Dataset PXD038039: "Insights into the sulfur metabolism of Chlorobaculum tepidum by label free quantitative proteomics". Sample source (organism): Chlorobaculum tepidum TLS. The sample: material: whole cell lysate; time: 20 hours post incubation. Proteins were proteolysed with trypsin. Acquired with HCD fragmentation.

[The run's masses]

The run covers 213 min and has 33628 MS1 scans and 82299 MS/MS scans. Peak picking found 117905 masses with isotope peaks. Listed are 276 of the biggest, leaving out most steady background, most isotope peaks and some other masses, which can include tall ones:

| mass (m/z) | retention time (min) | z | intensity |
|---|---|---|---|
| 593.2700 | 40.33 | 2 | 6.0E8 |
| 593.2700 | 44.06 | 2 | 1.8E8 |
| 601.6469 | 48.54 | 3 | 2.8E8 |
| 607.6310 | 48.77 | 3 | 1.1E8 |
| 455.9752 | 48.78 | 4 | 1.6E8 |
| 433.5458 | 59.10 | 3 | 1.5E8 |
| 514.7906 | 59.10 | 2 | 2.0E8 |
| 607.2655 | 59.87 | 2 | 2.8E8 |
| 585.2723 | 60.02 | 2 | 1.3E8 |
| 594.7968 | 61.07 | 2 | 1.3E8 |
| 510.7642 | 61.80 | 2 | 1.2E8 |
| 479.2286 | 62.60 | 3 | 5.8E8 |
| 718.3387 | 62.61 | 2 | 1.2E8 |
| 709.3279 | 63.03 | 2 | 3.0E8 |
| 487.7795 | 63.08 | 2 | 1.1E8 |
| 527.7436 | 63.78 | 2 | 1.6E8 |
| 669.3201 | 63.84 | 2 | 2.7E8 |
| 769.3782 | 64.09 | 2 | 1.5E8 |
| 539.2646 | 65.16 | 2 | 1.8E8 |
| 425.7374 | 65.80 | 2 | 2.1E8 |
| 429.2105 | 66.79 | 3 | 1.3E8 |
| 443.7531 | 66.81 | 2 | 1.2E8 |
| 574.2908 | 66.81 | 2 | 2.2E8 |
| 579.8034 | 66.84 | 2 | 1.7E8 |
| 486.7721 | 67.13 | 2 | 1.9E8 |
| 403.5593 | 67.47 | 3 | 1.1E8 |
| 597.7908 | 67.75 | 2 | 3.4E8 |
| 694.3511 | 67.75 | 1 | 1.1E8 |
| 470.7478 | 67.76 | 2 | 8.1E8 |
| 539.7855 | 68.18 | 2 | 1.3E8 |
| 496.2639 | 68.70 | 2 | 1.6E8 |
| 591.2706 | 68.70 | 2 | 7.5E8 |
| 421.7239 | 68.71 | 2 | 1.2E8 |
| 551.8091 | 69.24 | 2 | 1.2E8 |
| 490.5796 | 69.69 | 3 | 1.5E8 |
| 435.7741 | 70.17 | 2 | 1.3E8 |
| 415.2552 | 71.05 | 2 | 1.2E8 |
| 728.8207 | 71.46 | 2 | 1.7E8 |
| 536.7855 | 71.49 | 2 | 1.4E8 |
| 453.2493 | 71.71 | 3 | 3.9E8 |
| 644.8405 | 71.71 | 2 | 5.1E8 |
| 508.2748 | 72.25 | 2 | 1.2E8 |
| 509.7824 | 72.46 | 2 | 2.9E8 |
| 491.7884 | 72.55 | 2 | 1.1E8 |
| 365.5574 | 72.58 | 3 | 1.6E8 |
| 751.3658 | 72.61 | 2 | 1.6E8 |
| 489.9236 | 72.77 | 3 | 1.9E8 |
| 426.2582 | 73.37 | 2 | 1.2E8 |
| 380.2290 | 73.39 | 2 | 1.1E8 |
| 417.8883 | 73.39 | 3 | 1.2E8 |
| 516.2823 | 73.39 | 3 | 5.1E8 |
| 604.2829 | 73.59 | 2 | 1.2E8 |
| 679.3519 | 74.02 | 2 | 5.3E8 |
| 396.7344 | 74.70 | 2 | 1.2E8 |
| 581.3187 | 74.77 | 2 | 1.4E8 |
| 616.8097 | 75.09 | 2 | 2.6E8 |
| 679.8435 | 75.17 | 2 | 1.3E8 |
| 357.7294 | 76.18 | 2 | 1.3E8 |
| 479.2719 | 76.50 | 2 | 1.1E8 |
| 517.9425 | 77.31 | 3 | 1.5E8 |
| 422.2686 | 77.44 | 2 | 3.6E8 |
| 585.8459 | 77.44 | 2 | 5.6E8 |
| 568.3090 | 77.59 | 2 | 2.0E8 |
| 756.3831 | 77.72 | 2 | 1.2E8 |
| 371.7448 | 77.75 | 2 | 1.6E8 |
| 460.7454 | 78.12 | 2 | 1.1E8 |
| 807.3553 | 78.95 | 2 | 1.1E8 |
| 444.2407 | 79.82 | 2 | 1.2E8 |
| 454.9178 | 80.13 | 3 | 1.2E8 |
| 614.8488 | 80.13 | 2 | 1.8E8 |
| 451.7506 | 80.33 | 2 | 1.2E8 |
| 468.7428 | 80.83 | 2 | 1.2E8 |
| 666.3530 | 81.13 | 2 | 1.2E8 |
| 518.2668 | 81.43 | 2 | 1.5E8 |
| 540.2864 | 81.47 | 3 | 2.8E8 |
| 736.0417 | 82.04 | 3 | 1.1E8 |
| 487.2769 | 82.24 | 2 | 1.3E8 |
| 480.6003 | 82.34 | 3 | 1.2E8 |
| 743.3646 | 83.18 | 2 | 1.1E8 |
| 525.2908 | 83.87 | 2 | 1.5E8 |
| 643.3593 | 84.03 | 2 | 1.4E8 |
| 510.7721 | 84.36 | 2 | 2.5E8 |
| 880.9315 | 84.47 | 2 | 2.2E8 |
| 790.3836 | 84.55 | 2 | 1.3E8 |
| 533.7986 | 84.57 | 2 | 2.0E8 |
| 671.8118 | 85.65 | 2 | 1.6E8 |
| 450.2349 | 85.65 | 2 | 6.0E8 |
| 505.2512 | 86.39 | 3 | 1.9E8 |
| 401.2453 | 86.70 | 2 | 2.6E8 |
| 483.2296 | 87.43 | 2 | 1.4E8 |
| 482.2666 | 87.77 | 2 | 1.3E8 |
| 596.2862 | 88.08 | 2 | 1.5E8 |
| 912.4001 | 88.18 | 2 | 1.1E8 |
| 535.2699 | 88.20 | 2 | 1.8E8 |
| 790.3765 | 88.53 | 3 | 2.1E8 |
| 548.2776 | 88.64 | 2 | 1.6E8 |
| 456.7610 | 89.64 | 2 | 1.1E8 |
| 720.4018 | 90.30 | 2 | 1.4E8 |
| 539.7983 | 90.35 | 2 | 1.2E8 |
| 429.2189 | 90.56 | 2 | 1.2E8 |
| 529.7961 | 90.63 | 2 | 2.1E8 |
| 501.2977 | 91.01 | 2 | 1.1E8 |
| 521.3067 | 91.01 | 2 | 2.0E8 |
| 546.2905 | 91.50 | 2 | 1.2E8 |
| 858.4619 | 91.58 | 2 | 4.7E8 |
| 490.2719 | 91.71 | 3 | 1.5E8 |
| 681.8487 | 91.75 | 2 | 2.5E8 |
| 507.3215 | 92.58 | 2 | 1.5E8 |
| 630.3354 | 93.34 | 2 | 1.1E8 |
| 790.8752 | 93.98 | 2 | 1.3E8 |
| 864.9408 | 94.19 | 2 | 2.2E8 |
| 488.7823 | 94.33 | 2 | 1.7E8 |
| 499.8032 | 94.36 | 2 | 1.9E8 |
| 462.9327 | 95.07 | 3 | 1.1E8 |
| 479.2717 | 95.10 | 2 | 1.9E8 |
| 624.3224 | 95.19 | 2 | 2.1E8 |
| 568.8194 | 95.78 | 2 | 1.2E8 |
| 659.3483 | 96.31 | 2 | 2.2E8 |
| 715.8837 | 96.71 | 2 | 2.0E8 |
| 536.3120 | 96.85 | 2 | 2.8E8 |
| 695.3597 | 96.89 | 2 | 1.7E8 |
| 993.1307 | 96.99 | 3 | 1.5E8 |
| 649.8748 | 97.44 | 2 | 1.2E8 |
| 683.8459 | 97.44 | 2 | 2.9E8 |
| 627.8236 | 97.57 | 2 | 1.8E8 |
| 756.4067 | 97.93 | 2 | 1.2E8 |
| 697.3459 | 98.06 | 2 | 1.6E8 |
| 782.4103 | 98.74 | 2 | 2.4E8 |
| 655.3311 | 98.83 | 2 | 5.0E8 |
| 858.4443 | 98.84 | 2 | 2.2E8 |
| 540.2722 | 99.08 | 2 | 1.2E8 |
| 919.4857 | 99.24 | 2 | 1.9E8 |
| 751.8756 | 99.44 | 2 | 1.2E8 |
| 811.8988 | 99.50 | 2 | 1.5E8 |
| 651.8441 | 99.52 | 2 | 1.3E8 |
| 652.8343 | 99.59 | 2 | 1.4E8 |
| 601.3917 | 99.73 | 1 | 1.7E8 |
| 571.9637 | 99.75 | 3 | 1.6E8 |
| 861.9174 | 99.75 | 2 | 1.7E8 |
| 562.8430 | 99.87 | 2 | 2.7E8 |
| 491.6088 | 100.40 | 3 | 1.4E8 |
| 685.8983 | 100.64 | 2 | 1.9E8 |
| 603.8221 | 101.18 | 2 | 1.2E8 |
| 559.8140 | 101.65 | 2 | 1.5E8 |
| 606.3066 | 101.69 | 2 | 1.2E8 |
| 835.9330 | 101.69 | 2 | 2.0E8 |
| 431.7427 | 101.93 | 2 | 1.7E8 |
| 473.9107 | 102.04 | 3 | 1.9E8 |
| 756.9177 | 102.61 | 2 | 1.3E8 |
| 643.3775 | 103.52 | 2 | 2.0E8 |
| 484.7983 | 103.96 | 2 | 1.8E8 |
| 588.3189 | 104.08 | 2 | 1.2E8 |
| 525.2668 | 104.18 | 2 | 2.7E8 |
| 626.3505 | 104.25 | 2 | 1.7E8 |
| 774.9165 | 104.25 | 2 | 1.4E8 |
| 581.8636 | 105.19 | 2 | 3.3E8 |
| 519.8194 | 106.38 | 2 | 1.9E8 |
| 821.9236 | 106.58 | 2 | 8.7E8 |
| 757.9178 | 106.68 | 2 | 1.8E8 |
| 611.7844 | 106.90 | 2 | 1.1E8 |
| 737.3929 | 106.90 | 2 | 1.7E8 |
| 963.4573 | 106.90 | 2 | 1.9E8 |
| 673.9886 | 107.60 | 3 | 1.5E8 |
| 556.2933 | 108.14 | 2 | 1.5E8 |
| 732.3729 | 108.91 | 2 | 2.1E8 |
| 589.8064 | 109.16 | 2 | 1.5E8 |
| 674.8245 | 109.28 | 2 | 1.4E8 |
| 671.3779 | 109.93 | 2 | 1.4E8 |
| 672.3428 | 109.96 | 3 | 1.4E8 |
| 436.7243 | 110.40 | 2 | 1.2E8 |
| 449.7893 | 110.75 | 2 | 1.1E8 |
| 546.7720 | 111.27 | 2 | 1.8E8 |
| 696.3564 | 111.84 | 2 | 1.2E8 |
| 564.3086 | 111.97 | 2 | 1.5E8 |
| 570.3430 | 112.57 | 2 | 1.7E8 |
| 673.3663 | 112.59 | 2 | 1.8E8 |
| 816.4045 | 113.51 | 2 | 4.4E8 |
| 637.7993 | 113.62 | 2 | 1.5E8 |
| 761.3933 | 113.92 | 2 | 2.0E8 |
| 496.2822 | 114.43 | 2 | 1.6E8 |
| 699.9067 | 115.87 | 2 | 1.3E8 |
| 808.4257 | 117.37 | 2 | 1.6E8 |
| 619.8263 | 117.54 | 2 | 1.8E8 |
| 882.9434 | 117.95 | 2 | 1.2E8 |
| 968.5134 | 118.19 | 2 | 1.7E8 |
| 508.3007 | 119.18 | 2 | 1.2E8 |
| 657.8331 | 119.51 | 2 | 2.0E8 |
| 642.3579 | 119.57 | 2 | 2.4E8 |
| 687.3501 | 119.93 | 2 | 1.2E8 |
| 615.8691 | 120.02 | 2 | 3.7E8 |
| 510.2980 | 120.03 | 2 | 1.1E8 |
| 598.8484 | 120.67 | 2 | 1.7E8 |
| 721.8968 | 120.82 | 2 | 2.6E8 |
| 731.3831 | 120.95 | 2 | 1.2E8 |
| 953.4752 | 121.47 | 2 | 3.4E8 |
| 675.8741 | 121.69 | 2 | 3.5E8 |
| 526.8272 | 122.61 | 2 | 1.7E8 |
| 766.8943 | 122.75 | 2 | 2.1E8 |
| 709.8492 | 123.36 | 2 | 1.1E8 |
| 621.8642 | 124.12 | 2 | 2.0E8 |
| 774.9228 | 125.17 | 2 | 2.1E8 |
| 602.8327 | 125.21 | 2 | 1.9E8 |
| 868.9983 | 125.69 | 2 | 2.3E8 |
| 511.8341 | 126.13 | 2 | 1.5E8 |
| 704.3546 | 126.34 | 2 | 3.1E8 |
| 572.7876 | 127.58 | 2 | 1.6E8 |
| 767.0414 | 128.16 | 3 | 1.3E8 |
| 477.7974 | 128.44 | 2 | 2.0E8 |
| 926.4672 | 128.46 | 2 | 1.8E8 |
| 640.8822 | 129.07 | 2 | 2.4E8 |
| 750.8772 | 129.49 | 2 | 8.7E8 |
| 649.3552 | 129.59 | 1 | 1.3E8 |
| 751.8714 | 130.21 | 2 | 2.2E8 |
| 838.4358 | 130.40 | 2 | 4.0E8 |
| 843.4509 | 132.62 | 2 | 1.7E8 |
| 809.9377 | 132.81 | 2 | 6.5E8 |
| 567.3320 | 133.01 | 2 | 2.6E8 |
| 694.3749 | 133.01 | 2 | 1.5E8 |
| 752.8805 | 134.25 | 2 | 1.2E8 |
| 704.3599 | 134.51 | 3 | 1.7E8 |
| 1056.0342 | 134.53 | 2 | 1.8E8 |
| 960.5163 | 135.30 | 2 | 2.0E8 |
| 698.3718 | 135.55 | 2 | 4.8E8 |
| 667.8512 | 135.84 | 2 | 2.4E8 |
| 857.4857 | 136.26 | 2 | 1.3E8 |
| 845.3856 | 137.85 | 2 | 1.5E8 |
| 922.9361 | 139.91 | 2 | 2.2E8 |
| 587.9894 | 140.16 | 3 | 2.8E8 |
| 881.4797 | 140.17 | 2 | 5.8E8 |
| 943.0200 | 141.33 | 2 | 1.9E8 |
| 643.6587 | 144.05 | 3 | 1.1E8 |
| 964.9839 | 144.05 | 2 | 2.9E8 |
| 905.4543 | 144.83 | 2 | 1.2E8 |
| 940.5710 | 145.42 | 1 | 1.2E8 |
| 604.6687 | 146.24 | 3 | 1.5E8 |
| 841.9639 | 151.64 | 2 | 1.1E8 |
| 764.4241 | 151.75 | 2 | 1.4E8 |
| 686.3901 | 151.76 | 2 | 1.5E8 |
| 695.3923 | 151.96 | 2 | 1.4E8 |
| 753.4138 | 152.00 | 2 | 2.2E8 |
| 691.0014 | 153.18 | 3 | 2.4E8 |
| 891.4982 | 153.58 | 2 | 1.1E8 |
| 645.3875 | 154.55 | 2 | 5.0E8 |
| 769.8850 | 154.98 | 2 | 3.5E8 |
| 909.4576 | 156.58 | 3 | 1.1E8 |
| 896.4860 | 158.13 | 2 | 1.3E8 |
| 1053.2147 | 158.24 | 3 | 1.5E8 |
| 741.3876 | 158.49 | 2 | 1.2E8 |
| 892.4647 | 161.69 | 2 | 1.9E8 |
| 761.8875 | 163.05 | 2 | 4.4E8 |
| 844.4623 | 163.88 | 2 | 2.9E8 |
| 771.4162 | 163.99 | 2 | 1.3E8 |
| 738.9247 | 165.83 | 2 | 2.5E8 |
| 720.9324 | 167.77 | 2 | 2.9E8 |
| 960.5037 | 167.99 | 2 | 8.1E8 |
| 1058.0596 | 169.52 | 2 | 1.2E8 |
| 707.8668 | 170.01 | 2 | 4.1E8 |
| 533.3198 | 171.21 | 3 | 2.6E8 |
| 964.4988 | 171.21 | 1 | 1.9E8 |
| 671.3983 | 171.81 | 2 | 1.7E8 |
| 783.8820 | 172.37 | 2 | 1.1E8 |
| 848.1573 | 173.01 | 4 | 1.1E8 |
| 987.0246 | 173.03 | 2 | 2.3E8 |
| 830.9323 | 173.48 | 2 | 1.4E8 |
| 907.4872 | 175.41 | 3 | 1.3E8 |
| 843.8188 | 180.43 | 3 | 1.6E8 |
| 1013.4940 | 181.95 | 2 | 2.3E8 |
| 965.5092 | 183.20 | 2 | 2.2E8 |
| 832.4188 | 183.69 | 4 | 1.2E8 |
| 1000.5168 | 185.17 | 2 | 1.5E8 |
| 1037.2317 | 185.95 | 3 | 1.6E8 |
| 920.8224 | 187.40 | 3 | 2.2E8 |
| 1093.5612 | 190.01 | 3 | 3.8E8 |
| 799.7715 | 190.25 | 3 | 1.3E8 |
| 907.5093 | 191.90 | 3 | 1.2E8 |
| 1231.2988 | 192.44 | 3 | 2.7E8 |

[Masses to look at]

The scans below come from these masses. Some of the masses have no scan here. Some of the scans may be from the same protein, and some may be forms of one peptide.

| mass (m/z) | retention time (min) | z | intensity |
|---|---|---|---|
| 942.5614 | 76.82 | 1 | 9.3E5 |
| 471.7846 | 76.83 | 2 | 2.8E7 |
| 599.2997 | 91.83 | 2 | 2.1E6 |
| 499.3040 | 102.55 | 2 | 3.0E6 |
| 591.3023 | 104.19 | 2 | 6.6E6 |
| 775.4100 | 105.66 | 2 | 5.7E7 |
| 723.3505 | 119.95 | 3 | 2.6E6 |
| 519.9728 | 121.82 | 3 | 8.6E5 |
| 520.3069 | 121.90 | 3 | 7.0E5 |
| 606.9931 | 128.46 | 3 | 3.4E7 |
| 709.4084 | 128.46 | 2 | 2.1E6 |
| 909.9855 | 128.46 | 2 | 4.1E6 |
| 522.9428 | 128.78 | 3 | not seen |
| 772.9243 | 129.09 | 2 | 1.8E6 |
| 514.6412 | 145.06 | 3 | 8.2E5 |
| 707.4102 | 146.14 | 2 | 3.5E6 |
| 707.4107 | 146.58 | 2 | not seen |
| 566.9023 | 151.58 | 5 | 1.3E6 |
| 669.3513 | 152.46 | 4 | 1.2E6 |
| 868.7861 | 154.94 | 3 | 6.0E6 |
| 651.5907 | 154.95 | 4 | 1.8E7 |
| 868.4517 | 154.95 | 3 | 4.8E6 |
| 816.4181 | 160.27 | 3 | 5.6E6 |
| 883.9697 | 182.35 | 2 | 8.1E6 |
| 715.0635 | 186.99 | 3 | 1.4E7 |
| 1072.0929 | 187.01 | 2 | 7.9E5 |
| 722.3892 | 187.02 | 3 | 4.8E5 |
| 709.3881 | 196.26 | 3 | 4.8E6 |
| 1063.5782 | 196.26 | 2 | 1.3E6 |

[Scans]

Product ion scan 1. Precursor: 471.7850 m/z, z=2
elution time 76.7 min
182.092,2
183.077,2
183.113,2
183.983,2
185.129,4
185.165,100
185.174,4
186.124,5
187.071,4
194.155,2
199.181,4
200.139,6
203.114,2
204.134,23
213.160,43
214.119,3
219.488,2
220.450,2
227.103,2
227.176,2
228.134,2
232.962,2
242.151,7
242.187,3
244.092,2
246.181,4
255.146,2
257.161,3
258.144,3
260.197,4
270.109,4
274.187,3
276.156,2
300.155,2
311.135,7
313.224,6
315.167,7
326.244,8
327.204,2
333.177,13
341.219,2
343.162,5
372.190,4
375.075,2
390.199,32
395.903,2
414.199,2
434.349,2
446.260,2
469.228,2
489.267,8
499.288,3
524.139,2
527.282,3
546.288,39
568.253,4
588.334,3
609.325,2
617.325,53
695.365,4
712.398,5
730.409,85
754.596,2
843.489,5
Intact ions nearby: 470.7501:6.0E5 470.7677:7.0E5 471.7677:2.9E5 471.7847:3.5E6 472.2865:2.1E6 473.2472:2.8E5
Peptide matches:
1) VILAGVGEGK (99%)
Peak labels:
204.134,y2
333.177,y3
390.199,y4
489.267,y5
546.288,y6
617.325,y7
730.409,y8
843.489,y9
213.160,b2
326.244,b3
186.124,y2-H2O
315.167,y3-H2O
372.190,y4-H2O
712.398,y8-H2O
185.165,a2
185.129,internal-LA
187.071,internal-GE
199.181,internal-IL-CO
214.119,internal-GVG
227.176,internal-IL
228.134,internal-AGV
242.151,internal-LAG
244.092,internal-GEG
341.219,internal-LAGV
343.162,internal-GVGE

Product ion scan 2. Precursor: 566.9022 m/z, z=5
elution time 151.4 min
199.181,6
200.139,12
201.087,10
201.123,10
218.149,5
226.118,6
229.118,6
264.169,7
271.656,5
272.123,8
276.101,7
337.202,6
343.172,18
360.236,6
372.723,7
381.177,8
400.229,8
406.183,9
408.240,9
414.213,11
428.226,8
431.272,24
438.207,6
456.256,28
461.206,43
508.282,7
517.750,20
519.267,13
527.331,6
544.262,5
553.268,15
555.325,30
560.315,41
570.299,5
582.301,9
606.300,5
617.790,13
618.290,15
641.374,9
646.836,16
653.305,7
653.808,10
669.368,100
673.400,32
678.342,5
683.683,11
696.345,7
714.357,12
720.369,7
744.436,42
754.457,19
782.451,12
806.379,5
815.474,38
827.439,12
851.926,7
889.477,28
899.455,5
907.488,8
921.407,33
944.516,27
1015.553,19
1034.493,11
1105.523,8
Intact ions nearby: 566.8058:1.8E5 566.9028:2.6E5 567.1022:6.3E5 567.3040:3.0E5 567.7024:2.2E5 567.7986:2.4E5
Peptide matches:
1) ARDLVNLPGNHLSAEDLAEAAIEAGKR (99%)
Peak labels:
360.236,y3
431.272,y4
560.315,y5
673.400,y6
337.202,y6++
744.436,y7
372.723,y7++
815.474,y8
408.240,y8++
944.516,y9
1015.553,y10
508.282,y10++
683.683,y20+++
343.172,b3
456.256,b4
555.325,b5
669.368,b6
782.451,b7
851.926,b16++
271.656,y5-H2O++
678.342,y13-NH3++
527.331,a5
641.374,a6
754.457,a7
201.087,internal-AE
201.123,internal-LS
229.118,internal-DL
272.123,internal-AEA
406.183,internal-PGNH
519.267,internal-PGNHL
606.300,internal-PGNHLS

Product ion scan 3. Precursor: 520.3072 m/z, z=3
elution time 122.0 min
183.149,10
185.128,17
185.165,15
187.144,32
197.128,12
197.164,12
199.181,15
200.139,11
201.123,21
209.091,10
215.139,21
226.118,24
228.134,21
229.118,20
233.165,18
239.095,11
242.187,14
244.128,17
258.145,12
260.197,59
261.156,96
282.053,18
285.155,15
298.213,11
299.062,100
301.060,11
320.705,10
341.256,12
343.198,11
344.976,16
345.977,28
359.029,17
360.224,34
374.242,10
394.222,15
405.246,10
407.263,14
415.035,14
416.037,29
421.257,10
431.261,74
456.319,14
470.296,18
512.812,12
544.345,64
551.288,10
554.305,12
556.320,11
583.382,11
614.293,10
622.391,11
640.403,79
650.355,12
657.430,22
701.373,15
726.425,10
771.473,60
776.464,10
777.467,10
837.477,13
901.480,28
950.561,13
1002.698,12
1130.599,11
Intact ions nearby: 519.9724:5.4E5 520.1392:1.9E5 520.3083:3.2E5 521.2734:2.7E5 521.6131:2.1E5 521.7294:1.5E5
Peptide matches:
1) KIVELGM[Oxidation]GGLLAVNK at M+1 (99%)
Peak labels:
261.156,y2
360.224,y3
431.261,y4
544.345,y5
657.430,y6
771.473,y8
242.187,b2
341.256,b3
470.296,b4
583.382,b5
640.403,b6
320.705,b6++
394.222,b7++
901.480,b9
244.128,y2-NH3
343.198,y3-NH3
650.355,y13-NH3++
622.391,b6-H2O
950.561,b10-CH4SO
185.128,internal-LA
201.123,internal-VE-CO
228.134,internal-GGL
229.118,internal-VE
285.155,internal-AVN
298.213,internal-LLA

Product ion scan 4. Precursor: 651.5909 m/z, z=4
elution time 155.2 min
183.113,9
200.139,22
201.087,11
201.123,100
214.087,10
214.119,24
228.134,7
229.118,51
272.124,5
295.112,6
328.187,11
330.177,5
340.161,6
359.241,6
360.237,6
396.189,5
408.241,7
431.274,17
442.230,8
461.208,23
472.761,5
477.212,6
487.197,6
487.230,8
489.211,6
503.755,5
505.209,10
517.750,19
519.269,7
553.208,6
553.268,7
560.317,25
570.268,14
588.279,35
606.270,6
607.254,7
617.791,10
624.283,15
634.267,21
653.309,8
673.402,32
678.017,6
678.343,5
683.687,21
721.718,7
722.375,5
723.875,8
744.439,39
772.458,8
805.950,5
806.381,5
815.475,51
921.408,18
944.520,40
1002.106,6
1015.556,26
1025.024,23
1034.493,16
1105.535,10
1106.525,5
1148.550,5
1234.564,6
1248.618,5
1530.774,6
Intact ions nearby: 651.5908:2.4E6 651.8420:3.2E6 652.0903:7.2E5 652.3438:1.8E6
Against scan 2, the neutral mass is about 227.14 Da lighter. Shared peaks include scan 2's y5, y6, y7, y8, y8++, y9, y10 and y20+++. Moved by the same mass: scan 2's b4 to 229.118 (b2 here), b5 to 328.187 (b3 here), b6 to 442.230 (b4 here).
Peptide matches:
1) DLVNLPGNHLSAEDLAEAAIEAGKR (99%)
Peak labels:
360.237,y3
431.274,y4
560.317,y5
673.402,y6
744.439,y7
815.475,y8
408.241,y8++
944.520,y9
472.761,y9++
1015.556,y10
722.375,y14++
1530.774,y15
1025.024,y20++
683.687,y20+++
229.118,b2
328.187,b3
442.230,b4
678.343,y13-NH3++
201.123,a2
200.139,internal-NL-CO
201.087,internal-AE
214.119,internal-VN
228.134,internal-NL
272.124,internal-AEA
519.269,internal-PGNHL

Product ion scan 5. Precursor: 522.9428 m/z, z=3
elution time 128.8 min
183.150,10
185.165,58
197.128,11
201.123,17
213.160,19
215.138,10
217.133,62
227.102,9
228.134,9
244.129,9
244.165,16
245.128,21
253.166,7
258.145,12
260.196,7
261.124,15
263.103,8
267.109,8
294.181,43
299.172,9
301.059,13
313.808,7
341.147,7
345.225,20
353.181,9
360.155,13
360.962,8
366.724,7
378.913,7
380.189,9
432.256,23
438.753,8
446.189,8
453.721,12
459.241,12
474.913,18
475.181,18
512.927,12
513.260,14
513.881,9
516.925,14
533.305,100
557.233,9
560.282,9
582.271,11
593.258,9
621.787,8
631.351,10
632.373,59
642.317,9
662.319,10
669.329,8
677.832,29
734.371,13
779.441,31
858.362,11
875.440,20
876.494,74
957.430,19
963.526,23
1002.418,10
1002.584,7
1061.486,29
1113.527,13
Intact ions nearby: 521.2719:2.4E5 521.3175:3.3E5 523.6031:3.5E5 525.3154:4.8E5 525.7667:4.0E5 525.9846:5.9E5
Peptide matches:
1) VLAGLGVVASPDGDFK + a sodium ion in place of a proton (+21.982 Da) (site open) (40%)
Peak labels:
294.181,y2
858.362,y8
957.430,y9
1113.527,y11
642.317,y13++
677.832,y14++
734.371,y15++
213.160,b2
669.329,y14-NH3++
185.165,a2

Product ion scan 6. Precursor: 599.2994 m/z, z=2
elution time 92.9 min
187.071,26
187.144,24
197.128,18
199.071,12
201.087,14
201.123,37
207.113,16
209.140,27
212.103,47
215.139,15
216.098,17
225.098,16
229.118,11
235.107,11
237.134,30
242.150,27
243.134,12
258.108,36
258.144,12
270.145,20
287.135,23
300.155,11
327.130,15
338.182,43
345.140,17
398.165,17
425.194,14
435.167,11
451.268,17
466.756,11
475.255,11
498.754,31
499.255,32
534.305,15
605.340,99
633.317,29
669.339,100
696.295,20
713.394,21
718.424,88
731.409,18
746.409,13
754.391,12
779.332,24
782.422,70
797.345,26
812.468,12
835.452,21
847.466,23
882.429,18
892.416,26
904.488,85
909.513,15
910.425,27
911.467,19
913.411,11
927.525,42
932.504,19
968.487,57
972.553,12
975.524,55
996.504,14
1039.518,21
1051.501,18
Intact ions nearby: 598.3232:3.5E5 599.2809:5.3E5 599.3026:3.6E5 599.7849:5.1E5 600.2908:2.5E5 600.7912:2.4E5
Peptide matches:
1) ASAGEIAM[Oxidation]LYR (99%)
Peak labels:
338.182,y2
451.268,y3
669.339,y5
782.422,y6
911.467,y7
968.487,y8
1039.518,y9
287.135,b4
534.305,y4-CH4SO
605.340,y5-CH4SO
718.424,y6-CH4SO
847.466,y7-CH4SO
904.488,y8-CH4SO
975.524,y9-CH4SO
212.103,b3-H2O
398.165,b5-H2O
216.098,internal-SAG
258.108,internal-AGE
300.155,internal-GEI
345.140,internal-SAGE

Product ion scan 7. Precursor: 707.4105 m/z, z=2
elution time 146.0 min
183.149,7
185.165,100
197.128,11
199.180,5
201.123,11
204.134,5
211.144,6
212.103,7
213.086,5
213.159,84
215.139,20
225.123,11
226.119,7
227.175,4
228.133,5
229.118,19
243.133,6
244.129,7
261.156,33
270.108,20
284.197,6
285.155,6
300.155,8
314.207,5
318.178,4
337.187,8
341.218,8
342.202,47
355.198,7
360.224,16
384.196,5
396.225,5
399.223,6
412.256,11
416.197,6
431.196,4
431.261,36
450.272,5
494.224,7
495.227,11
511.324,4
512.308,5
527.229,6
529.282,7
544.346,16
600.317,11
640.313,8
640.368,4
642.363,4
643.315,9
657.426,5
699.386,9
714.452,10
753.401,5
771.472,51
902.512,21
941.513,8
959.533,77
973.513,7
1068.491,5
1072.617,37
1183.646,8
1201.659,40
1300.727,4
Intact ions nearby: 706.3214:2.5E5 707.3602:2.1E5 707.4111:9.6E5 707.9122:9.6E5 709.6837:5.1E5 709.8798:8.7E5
Peptide matches:
1) IVELGMGGLLAVNK (99%)
Peak labels:
261.156,y2
360.224,y3
431.261,y4
544.346,y5
657.426,y6
714.452,y7
771.472,y8
902.512,y9
959.533,y10
1072.617,y11
1201.659,y12
1300.727,y13
213.159,b2
342.202,b3
512.308,b5
244.129,y2-NH3
1183.646,y12-H2O
185.165,a2
314.207,a3
199.180,internal-LL-CO
201.123,internal-VE-CO
215.139,internal-EL-CO
225.123,internal-EL-H2O
227.175,internal-LL
228.133,internal-GGL
229.118,internal-VE
243.133,internal-EL
284.197,internal-GLL
285.155,internal-AVN
300.155,internal-ELG
341.218,internal-GGLL
399.223,internal-VELG
431.196,internal-ELGM

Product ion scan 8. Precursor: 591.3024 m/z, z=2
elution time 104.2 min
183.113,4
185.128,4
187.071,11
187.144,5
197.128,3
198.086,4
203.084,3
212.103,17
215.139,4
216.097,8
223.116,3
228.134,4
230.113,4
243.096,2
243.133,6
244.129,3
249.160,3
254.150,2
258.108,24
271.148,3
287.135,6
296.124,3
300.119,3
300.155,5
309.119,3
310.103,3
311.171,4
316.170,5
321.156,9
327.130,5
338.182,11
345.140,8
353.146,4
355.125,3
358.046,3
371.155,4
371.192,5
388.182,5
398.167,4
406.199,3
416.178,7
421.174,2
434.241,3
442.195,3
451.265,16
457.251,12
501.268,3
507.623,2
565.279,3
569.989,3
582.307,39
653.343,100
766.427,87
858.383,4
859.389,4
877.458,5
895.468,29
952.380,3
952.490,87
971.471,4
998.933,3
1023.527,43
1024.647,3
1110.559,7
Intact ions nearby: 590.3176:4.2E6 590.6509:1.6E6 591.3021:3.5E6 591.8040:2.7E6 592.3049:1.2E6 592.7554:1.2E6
Against scan 6, this peptide measures about 15.99 Da lighter. Shared peaks include scan 6's b4, y2 and y3. Shifted by that mass: that scan's y5 to 653.343, y6 to 766.427, y7 to 895.468, y8 to 952.490, y9 to 1023.527.
Peptide matches:
1) ASAGEIAMLYR (99%)
Peak labels:
338.182,y2
451.265,y3
582.307,y4
653.343,y5
766.427,y6
895.468,y7
952.490,y8
1023.527,y9
1110.559,y10
230.113,b3
287.135,b4
416.178,b5
321.156,y2-NH3
434.241,y3-NH3
565.279,y4-NH3
877.458,y7-H2O
212.103,b3-H2O
398.167,b5-H2O
388.182,a5
185.128,internal-IA
187.071,internal-GE
198.086,internal-SAG-H2O
203.084,internal-AM
215.139,internal-EI-CO
216.097,internal-SAG
243.133,internal-EI
258.108,internal-AGE
300.155,internal-GEI
316.170,internal-IAM
345.140,internal-SAGE
371.192,internal-AGEI

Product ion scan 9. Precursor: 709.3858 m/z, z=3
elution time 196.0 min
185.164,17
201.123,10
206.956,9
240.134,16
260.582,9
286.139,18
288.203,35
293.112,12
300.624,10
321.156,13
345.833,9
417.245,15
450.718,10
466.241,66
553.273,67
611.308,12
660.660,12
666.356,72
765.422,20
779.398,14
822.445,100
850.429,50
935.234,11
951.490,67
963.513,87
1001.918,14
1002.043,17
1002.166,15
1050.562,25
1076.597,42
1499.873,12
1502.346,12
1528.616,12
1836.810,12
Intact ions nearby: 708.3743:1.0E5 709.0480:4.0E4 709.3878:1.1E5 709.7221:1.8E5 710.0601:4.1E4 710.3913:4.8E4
Peptide matches:
1) [Gln->pyro-Glu]-QKPEELAAILVEGVLSGAYR (99%)
Peak labels:
466.241,y4
553.273,y5
666.356,y6
765.422,y7
822.445,y8
951.490,y9
1050.562,y10
240.134,b2
779.398,b7
850.429,b8
963.513,b9
1076.597,b10
321.156,y2-NH3
201.123,internal-LS
286.139,internal-VEG

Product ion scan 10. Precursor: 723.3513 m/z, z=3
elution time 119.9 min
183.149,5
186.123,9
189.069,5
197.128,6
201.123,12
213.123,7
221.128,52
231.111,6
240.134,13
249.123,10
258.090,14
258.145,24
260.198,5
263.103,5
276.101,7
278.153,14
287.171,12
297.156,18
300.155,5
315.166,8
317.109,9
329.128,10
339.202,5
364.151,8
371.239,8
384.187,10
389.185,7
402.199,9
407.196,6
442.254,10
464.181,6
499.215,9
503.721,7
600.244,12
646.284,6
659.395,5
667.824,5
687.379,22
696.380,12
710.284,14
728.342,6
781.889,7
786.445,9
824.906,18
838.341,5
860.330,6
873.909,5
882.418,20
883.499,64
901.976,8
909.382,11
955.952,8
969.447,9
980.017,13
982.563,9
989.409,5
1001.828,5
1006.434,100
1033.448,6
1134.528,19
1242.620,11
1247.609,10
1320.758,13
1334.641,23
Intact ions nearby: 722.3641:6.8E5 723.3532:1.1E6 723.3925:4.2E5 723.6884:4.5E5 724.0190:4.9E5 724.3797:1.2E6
Peptide matches:
1) GVTFDSGGISLKPAQGMDEMK (99%)
Peak labels:
278.153,y2
407.196,y3
710.284,y6
838.341,y7
909.382,y8
1006.434,y9
503.721,y9++
1134.528,y10
1247.609,y11
1334.641,y12
667.824,y12++
824.906,y16++
882.418,y17++
955.952,y18++
258.145,b3
389.185,y3-H2O
989.409,y9-NH3
873.909,y17-NH3++
240.134,b3-H2O
646.284,b7-H2O
189.069,internal-GM
201.123,internal-VT
221.128,internal-TF-CO
231.111,internal-TF-H2O
249.123,internal-TF
263.103,internal-FD
297.156,internal-PAQ
315.166,internal-SGGI
317.109,internal-DSGG
364.151,internal-TFD
600.244,internal-PAQGMD

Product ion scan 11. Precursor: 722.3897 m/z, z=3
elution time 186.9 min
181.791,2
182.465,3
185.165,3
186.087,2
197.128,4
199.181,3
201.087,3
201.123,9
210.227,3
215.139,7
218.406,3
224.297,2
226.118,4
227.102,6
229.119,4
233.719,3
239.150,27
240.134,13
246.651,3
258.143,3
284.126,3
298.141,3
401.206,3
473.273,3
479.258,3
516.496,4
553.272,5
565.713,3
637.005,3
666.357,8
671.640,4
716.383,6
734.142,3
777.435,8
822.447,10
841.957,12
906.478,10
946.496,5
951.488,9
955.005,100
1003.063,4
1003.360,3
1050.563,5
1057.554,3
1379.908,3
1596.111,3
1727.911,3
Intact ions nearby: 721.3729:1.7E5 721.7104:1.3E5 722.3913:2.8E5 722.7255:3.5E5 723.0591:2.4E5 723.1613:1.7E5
Peptide matches:
1) QKPEELAAILVEGVLSGAYR plus a sodium ion in place of a proton (+21.982 Da), site not determined (40%)
Peak labels:
553.272,y5
666.357,y6
822.447,y8
951.488,y9
1050.563,y10
841.957,y16++
906.478,y17++
955.005,y18++
637.005,y18+++
946.496,y18-NH3++
239.150,b2-H2O
240.134,b2-NH3
716.383,precursor-H2O+++
201.123,internal-LS
227.102,internal-PE
229.119,internal-VE
258.143,internal-LSG

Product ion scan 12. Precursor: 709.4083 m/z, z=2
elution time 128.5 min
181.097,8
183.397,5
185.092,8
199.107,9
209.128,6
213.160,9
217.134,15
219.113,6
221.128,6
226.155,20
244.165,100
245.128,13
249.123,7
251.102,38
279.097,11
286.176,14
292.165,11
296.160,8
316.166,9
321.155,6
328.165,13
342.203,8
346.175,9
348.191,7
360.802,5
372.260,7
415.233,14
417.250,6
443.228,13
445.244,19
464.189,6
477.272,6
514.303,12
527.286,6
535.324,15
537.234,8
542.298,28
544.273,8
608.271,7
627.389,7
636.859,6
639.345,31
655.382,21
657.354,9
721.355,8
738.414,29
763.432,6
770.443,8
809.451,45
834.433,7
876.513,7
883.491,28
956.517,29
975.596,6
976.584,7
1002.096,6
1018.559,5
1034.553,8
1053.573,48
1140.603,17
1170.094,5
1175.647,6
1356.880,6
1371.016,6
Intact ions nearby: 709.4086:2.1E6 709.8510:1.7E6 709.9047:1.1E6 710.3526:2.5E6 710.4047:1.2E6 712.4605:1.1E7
Peptide matches:
1) PPTFVILDYKPK (95%)
Peak labels:
244.165,y2
372.260,y3
535.324,y4
763.432,y6
876.513,y7
975.596,y8
296.160,b3
443.228,b4
542.298,b5
655.382,b6
883.491,b8
226.155,y2-H2O
415.233,a4
514.303,a5
627.389,a6
328.165,internal-PTF-H2O
342.203,internal-ILD
346.175,internal-PTF
348.191,internal-TFV
445.244,internal-PTFV

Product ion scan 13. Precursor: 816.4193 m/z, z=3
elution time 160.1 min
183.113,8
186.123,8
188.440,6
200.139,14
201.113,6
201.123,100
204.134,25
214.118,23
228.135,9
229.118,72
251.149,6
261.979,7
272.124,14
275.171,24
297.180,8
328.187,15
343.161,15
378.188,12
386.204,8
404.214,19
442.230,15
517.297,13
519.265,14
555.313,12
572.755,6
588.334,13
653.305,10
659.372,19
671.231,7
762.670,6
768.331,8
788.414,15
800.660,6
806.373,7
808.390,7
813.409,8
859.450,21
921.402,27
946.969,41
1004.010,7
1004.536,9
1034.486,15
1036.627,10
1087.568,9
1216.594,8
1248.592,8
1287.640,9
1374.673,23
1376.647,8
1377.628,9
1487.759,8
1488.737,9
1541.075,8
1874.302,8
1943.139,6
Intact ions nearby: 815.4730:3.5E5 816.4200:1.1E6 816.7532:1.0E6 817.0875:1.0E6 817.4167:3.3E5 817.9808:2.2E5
Against scan 4, this peptide measures about 156.10 Da lighter. Recurring here: that scan's b2, b3 and b4. Shifted by that mass: scan 4's y3 to 204.134 (y2 here), y4 to 275.171 (y3 here), y5 to 404.214 (y4 here), y6 to 517.297 (y5 here), y7 to 588.334 (y6 here).
Peptide matches:
1) DLVNLPGNHLSAEDLAEAAIEAGK (99%)
Peak labels:
204.134,y2
275.171,y3
404.214,y4
517.297,y5
588.334,y6
659.372,y7
788.414,y8
859.450,y9
1087.568,y11
1216.594,y12
1287.640,y13
1374.673,y14
1487.759,y15
946.969,y19++
229.118,b2
328.187,b3
442.230,b4
555.313,b5
186.123,y2-H2O
386.204,y4-H2O
201.123,a2
200.139,internal-NL-CO
214.118,internal-VN
228.135,internal-NL
251.149,internal-HL
272.124,internal-AEA
343.161,internal-AEAA
519.265,internal-PGNHL

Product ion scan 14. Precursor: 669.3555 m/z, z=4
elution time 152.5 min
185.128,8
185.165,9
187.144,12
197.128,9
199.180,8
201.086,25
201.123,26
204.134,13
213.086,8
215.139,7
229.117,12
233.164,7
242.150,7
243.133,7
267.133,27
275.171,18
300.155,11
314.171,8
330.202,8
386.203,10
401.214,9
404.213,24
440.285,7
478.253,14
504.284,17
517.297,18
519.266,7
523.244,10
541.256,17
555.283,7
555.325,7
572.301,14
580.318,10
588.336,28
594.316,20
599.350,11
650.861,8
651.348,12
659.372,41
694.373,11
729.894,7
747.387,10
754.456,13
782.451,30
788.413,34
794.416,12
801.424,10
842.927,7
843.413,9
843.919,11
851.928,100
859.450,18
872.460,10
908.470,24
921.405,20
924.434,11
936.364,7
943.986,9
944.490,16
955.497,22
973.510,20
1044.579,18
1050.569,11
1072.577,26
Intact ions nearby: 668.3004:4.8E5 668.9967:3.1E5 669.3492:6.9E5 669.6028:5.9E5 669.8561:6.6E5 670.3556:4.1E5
Relative to scan 2, this peptide measures about 156.08 Da lighter. Recurring here: scan 2's b5, b7 and b16++.
Peptide matches:
1) ARDLVNLPGNHLSAEDLAEAAIEAGK (90%)
Peak labels:
204.134,y2
275.171,y3
404.213,y4
517.297,y5
588.336,y6
659.372,y7
788.413,y8
859.450,y9
555.325,b5
782.451,b7
1050.569,b10
594.316,b11++
650.861,b12++
694.373,b13++
729.894,b14++
794.416,b15++
851.928,b16++
908.470,b17++
943.986,b18++
386.203,y4-H2O
478.253,y10-NH3++
842.927,b16-H2O++
754.456,a7
185.128,internal-LA
201.086,internal-AE
201.123,internal-LS
215.139,internal-IE-CO
229.117,internal-DL
243.133,internal-IE
300.155,internal-DLA
314.171,internal-LAE
440.285,internal-LVNL
519.266,internal-PGNHL
944.490,b18++ M+1

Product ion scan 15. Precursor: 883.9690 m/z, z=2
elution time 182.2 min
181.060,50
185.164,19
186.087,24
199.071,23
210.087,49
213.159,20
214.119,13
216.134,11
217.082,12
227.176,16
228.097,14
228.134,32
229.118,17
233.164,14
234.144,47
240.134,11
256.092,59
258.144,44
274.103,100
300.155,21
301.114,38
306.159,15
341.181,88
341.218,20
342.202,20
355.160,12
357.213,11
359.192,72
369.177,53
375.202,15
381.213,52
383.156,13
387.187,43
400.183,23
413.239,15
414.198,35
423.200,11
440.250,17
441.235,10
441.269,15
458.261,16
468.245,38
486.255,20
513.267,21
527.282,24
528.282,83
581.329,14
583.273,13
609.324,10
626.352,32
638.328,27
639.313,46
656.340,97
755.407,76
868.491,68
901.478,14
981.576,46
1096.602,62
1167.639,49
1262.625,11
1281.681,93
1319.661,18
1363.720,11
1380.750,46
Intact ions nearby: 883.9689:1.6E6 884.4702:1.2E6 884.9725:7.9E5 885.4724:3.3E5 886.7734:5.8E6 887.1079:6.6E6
Peptide matches:
1) ESGLVNADILVQFFSK (99%)
Peak labels:
234.144,y2
381.213,y3
528.282,y4
656.340,y5
755.407,y6
868.491,y7
981.576,y8
1096.602,y9
1167.639,y10
1281.681,y11
1380.750,y12
217.082,b2
274.103,b3
387.187,b4
486.255,b5
216.134,y2-H2O
638.328,y5-H2O
639.313,y5-NH3
1363.720,y12-NH3
199.071,b2-H2O
256.092,b3-H2O
369.177,b4-H2O
468.245,b5-H2O
583.273,b6-NH3
359.192,a4
458.261,a5
185.164,internal-LV-CO
186.087,internal-NA
213.159,internal-LV
214.119,internal-VN
227.176,internal-IL
228.134,internal-VQ
229.118,internal-DI
240.134,internal-SGL-H2O
258.144,internal-SGL
300.155,internal-ADI
301.114,internal-NAD
341.218,internal-LVQ
342.202,internal-DIL
357.213,internal-SGLV
375.202,internal-VQF
400.183,internal-VNAD
413.239,internal-ADIL
414.198,internal-NADI
423.200,internal-QFF
441.269,internal-DILV

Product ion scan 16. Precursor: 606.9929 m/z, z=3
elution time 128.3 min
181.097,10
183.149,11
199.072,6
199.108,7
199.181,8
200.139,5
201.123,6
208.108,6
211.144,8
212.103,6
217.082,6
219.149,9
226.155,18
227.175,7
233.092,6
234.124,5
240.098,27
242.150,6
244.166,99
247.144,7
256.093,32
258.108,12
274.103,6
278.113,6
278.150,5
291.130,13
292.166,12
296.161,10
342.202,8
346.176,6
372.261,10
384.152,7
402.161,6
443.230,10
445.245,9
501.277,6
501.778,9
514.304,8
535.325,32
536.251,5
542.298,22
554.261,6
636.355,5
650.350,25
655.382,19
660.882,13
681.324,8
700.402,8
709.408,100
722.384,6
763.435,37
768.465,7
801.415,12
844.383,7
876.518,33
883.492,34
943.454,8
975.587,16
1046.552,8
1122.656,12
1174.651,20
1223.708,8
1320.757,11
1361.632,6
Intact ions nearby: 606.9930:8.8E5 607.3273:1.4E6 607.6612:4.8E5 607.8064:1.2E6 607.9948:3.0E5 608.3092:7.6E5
Compared with scan 12, this peptide measures about 401.15 Da heavier. The two peak together, so the shorter may have broken off the longer in the ion source. Shared peaks include that scan's y2, y3, y4, y6, y7 and y8. Shifted by that mass: scan 12's b4 to 844.383 (b8 here), b5 to 943.454 (b9 here).
Peptide matches:
1) GSEQPPTFVILDYKPK (99%)
Peak labels:
244.166,y2
372.261,y3
535.325,y4
650.350,y5
763.435,y6
876.518,y7
975.587,y8
1122.656,y9
1223.708,y10
1320.757,y11
660.882,y11++
709.408,y12++
274.103,b3
402.161,b4
844.383,b8
943.454,b9
226.155,y2-H2O
700.402,y12-H2O++
256.093,b3-H2O
384.152,b4-H2O
181.097,internal-PT-H2O
199.072,internal-SE-H2O
199.108,internal-PT
199.181,internal-IL-CO
217.082,internal-SE
219.149,internal-FV-CO
227.175,internal-IL
240.098,internal-EQ-H2O
247.144,internal-FV
258.108,internal-EQ
278.150,internal-PPT-H2O
292.166,internal-YK
296.161,internal-PPT
342.202,internal-ILD
346.176,internal-PTF
443.230,internal-PPTF
445.245,internal-PTFV
542.298,internal-PPTFV
655.382,internal-PPTFVI

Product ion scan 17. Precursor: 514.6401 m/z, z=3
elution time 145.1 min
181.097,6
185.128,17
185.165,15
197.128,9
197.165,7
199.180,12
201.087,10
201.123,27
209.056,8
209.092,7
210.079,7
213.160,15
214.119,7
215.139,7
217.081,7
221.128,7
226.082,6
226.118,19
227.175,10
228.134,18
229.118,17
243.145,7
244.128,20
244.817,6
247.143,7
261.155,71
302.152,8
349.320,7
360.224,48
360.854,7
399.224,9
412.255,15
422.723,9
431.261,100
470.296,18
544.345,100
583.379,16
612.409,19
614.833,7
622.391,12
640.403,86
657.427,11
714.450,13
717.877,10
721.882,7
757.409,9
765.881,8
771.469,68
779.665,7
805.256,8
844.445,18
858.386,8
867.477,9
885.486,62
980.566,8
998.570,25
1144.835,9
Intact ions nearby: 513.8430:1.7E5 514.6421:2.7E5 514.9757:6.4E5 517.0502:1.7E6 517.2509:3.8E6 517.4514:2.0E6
Compared with scan 7, this peptide measures about 128.09 Da heavier. Recurring here: that scan's y2, y3, y4, y5, y6, y7 and y8. Shifted by that mass: that scan's b3 to 470.296 (b4 here), b5 to 640.403 (b6 here).
Peptide matches:
1) KIVELGMGGLLAVNK (99%)
Peak labels:
261.155,y2
360.224,y3
431.261,y4
544.345,y5
657.427,y6
714.450,y7
771.469,y8
470.296,b4
583.379,b5
640.403,b6
885.486,b9
998.570,b10
243.145,y2-H2O
244.128,y2-NH3
622.391,b6-H2O
867.477,b9-H2O
980.566,b10-H2O
612.409,a6
185.128,internal-LA
185.165,internal-IV-CO
199.180,internal-LL-CO
201.123,internal-VE-CO
213.160,internal-IV
214.119,internal-VN
227.175,internal-LL
228.134,internal-GGL
229.118,internal-VE
302.152,internal-LGM
399.224,internal-VELG

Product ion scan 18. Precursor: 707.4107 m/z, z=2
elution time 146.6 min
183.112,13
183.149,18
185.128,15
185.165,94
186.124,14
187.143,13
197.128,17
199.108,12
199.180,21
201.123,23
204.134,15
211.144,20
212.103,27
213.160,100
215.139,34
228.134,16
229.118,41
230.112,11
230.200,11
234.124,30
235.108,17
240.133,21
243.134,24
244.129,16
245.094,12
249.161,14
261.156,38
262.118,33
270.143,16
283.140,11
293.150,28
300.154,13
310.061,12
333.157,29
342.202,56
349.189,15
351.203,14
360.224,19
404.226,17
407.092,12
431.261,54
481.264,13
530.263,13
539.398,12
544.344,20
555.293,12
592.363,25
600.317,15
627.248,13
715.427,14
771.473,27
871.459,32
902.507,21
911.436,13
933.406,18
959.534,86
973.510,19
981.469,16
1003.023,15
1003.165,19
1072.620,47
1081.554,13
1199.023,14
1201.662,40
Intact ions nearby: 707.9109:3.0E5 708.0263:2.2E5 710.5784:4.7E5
The same precursor as scan 7. The peaks in common include that scan's y3, y4, y5, y8, y9, y10, y11 and y12.
Peptide matches:
1) IVELGMGGLLAVNK (99%)
Peak labels:
261.156,y2
360.224,y3
431.261,y4
544.344,y5
771.473,y8
902.507,y9
959.534,y10
1072.620,y11
1201.662,y12
213.160,b2
342.202,b3
244.129,y2-NH3
185.165,a2
185.128,internal-LA
201.123,internal-VE-CO
215.139,internal-EL-CO
228.134,internal-GGL
229.118,internal-VE
243.134,internal-EL
300.154,internal-ELG

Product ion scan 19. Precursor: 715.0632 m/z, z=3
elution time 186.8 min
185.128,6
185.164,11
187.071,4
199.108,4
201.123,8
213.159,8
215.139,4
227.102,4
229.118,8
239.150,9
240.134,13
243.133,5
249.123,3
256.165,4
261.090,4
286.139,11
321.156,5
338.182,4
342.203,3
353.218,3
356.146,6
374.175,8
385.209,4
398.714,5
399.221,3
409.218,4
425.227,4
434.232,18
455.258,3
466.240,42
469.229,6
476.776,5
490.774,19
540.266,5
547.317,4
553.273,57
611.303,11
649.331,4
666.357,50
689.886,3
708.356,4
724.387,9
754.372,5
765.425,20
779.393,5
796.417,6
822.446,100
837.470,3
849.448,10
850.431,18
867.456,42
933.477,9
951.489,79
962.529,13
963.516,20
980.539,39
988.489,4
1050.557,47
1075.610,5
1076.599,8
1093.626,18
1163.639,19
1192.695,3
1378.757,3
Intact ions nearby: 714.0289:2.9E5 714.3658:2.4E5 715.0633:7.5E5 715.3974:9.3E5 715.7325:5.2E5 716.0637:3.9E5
Against scan 9, this peptide measures about 17.03 Da heavier. The peaks in common include scan 9's y4, y5, y6, y7, y8, y9 and y10. Moved by the same mass: scan 9's b7 to 796.417, b8 to 867.456, b9 to 980.539, b10 to 1093.626.
Peptide matches:
1) QKPEELAAILVEGVLSGAYR (99%)
Peak labels:
338.182,y2
409.218,y3
466.240,y4
553.273,y5
666.357,y6
765.425,y7
822.446,y8
951.489,y9
1050.557,y10
1163.639,y11
796.417,b7
398.714,b7++
867.456,b8
434.232,b8++
980.539,b9
490.774,b9++
1093.626,b10
547.317,b10++
1192.695,b11
1378.757,b13
689.886,b13++
321.156,y2-NH3
649.331,y6-NH3
933.477,y9-H2O
239.150,b2-H2O
240.134,b2-NH3
708.356,b6-NH3
779.393,b7-NH3
849.448,b8-H2O
850.431,b8-NH3
425.227,b8-H2O++
962.529,b9-H2O
963.516,b9-NH3
1075.610,b10-H2O
1076.599,b10-NH3
185.128,internal-LA
185.164,internal-LV-CO
187.071,internal-EG
199.108,internal-PE-CO
201.123,internal-LS
213.159,internal-LV
215.139,internal-EL-CO
227.102,internal-PE
229.118,internal-VE
243.133,internal-EL
256.165,internal-LAA
286.139,internal-VEG
342.203,internal-LVE
356.146,internal-PEE
385.209,internal-ELAA
399.221,internal-LVEG
469.229,internal-PEEL
540.266,internal-PEELA
611.303,internal-PEELAA

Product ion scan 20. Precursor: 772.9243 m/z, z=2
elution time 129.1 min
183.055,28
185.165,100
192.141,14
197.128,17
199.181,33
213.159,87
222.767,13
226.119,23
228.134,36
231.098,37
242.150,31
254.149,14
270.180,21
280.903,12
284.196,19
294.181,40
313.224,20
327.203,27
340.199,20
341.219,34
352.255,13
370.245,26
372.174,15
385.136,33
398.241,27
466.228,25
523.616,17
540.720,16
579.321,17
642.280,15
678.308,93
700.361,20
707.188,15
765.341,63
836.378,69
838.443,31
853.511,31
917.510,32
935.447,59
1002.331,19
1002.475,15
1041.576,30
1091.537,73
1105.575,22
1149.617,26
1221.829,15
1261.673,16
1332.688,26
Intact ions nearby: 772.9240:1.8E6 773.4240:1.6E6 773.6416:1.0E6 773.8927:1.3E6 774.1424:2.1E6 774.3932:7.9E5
Peptide matches:
1) VLAGLGVVASPDGDFK (90%)
Peak labels:
294.181,y2
466.228,y4
678.308,y6
765.341,y7
836.378,y8
935.447,y9
1091.537,y11
1332.688,y14
213.159,b2
284.196,b3
341.219,b4
185.165,a2
313.224,a4
228.134,internal-GLG
242.150,internal-LAG
270.180,internal-LGV
327.203,internal-GLGV
385.136,internal-PDGD

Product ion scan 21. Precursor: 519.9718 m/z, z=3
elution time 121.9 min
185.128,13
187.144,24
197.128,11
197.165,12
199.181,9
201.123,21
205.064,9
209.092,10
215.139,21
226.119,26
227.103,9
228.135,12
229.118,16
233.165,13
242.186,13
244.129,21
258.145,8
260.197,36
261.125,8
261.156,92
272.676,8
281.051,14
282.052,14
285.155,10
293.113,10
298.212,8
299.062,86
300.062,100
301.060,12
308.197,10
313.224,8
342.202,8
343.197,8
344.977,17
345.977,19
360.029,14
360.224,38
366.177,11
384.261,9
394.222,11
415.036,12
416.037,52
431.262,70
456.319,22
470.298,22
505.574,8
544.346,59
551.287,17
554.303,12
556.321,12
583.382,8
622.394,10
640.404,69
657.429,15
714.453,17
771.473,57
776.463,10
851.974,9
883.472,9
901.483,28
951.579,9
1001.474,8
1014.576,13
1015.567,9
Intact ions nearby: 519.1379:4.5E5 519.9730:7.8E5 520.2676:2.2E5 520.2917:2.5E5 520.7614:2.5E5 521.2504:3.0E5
Against scan 17, the neutral mass is about 16.00 Da heavier. Shared peaks include that scan's b6, y2, y3, y4, y5, y6, y7 and y8. Shifted by that mass: that scan's b9 to 901.483.
Peptide matches:
1) KIVELGM[Oxidation]GGLLAVNK (99%)
Peak labels:
261.156,y2
360.224,y3
431.262,y4
544.346,y5
272.676,y5++
657.429,y6
714.453,y7
771.473,y8
242.186,b2
470.298,b4
583.382,b5
640.404,b6
394.222,b7++
901.483,b9
244.129,y2-NH3
343.197,y3-NH3
622.394,b6-H2O
883.472,b9-H2O
185.128,internal-LA
201.123,internal-VE-CO
205.064,internal-GM[Oxidation]
228.135,internal-GGL
229.118,internal-VE
285.155,internal-AVN
298.212,internal-LLA
342.202,internal-IVE

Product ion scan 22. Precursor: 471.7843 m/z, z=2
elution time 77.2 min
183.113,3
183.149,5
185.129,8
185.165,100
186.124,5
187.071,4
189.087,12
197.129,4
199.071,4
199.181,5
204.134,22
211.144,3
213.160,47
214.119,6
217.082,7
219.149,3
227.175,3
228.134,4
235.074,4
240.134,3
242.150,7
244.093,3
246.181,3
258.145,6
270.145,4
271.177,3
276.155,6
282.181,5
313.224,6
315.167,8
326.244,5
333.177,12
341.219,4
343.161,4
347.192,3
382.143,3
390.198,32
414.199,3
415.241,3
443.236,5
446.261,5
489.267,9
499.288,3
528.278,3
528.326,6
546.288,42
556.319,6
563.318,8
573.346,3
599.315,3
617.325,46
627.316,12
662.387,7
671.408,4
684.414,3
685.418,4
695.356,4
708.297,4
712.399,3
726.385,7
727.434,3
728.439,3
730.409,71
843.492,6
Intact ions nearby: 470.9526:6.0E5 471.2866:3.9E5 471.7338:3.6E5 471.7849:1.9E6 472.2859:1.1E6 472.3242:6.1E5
Same precursor as scan 1. Shared peaks include that scan's y2, y3, y4, y5, y6, y7, y8 and y9.
Peptide matches:
1) VILAGVGEGK (99%)
Peak labels:
204.134,y2
333.177,y3
390.198,y4
489.267,y5
546.288,y6
617.325,y7
730.409,y8
843.492,y9
213.160,b2
326.244,b3
186.124,y2-H2O
315.167,y3-H2O
528.278,y6-H2O
599.315,y7-H2O
712.399,y8-H2O
185.165,a2
185.129,internal-LA
187.071,internal-GE
199.181,internal-IL-CO
214.119,internal-GVG
227.175,internal-IL
228.134,internal-AGV
242.150,internal-LAG
244.093,internal-GEG
341.219,internal-LAGV
343.161,internal-GVGE

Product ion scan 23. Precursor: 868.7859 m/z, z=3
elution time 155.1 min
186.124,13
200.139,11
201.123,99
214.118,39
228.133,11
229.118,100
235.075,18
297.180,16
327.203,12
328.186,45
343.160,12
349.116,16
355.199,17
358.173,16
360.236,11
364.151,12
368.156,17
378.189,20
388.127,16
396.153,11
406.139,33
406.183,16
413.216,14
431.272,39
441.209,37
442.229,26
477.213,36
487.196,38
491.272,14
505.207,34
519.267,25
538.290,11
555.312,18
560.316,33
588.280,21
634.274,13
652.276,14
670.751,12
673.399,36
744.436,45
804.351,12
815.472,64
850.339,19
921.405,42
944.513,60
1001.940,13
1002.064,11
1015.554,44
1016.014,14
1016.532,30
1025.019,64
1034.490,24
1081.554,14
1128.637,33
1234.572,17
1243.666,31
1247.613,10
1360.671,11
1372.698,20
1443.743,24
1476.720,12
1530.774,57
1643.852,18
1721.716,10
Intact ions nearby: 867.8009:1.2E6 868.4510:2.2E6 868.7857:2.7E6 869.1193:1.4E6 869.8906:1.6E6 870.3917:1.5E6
Peptide matches:
1) DLVNLPGNHLSAEDLAEAAIEAGKR at M+1 (99%)
Peak labels:
360.236,y3
431.272,y4
560.316,y5
673.399,y6
744.436,y7
815.472,y8
944.513,y9
1015.554,y10
1128.637,y11
1243.666,y12
1372.698,y13
1443.743,y14
1530.774,y15
1643.852,y16
1025.019,y20++
1081.554,y21++
229.118,b2
328.186,b3
442.229,b4
555.312,b5
1016.014,y20-H2O++
538.290,b5-NH3
201.123,a2
186.124,internal-GK
200.139,internal-NL-CO
214.118,internal-VN
228.133,internal-NL
327.203,internal-LVN
343.160,internal-AEAA
406.183,internal-PGNH
519.267,internal-PGNHL

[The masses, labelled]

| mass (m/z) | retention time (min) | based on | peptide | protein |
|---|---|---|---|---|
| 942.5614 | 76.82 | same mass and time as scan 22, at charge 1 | VILAGVGEGK | pepA |
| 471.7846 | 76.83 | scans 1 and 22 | VILAGVGEGK | pepA |
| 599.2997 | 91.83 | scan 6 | ASAGEIAM[Oxidation]LYR | pepA |
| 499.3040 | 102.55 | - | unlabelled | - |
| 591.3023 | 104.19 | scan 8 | ASAGEIAMLYR | pepA |
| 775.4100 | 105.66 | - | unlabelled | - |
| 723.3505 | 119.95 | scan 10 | GVTFDSGGISLKPAQGMDEMK | pepA |
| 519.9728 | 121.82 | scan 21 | KIVELGM[Oxidation]GGLLAVNK | pepA |
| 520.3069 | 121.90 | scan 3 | KIVELGM[Oxidation]GGLLAVNK at M+1 | pepA |
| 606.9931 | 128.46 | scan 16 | GSEQPPTFVILDYKPK | pepA |
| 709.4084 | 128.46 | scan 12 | PPTFVILDYKPK | pepA |
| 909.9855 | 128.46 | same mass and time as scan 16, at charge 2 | GSEQPPTFVILDYKPK | pepA |
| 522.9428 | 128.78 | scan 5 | VLAGLGVVASPDGDFK + a sodium ion in place of a proton (+21.982 Da) (site open) (only a guess) | pepA, if the peptide is right |
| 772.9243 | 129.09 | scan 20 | VLAGLGVVASPDGDFK | pepA |
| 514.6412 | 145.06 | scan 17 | KIVELGMGGLLAVNK | pepA |
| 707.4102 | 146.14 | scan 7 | IVELGMGGLLAVNK | pepA |
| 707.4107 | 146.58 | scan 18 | IVELGMGGLLAVNK | pepA |
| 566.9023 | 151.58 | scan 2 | ARDLVNLPGNHLSAEDLAEAAIEAGKR | pepA |
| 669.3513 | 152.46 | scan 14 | ARDLVNLPGNHLSAEDLAEAAIEAGK | pepA |
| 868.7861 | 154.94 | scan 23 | DLVNLPGNHLSAEDLAEAAIEAGKR at M+1 | pepA |
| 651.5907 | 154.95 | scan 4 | DLVNLPGNHLSAEDLAEAAIEAGKR | pepA |
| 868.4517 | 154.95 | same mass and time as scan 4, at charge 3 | DLVNLPGNHLSAEDLAEAAIEAGKR | pepA |
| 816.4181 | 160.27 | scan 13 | DLVNLPGNHLSAEDLAEAAIEAGK | pepA |
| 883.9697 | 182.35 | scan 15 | ESGLVNADILVQFFSK | pepA |
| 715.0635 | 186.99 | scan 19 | QKPEELAAILVEGVLSGAYR | pepA |
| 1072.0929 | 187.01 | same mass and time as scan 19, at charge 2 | QKPEELAAILVEGVLSGAYR | pepA |
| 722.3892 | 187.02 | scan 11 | QKPEELAAILVEGVLSGAYR + a sodium ion in place of a proton (+21.982 Da) (site open) (only a guess) | pepA, if the peptide is right |
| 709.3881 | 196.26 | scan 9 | [Gln->pyro-Glu]-QKPEELAAILVEGVLSGAYR | pepA |
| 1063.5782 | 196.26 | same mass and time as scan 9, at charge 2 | [Gln->pyro-Glu]-QKPEELAAILVEGVLSGAYR | pepA |

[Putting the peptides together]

- Scans 1, 2, 3, 4, 6, 7, 8, 9, 10, 12, 13, 14, 15, 16, 17, 18, 19, 20, 21, 22 and 23: 14 peptides of Probable cytosol aminopeptidase (pepA, Q8KD74). These scans cover residues 9-24, 34-60, 70-79, 119-138, 192-218, 230-260 and 273-293 of its 504 residues. Scans 5 and 11 may belong here too.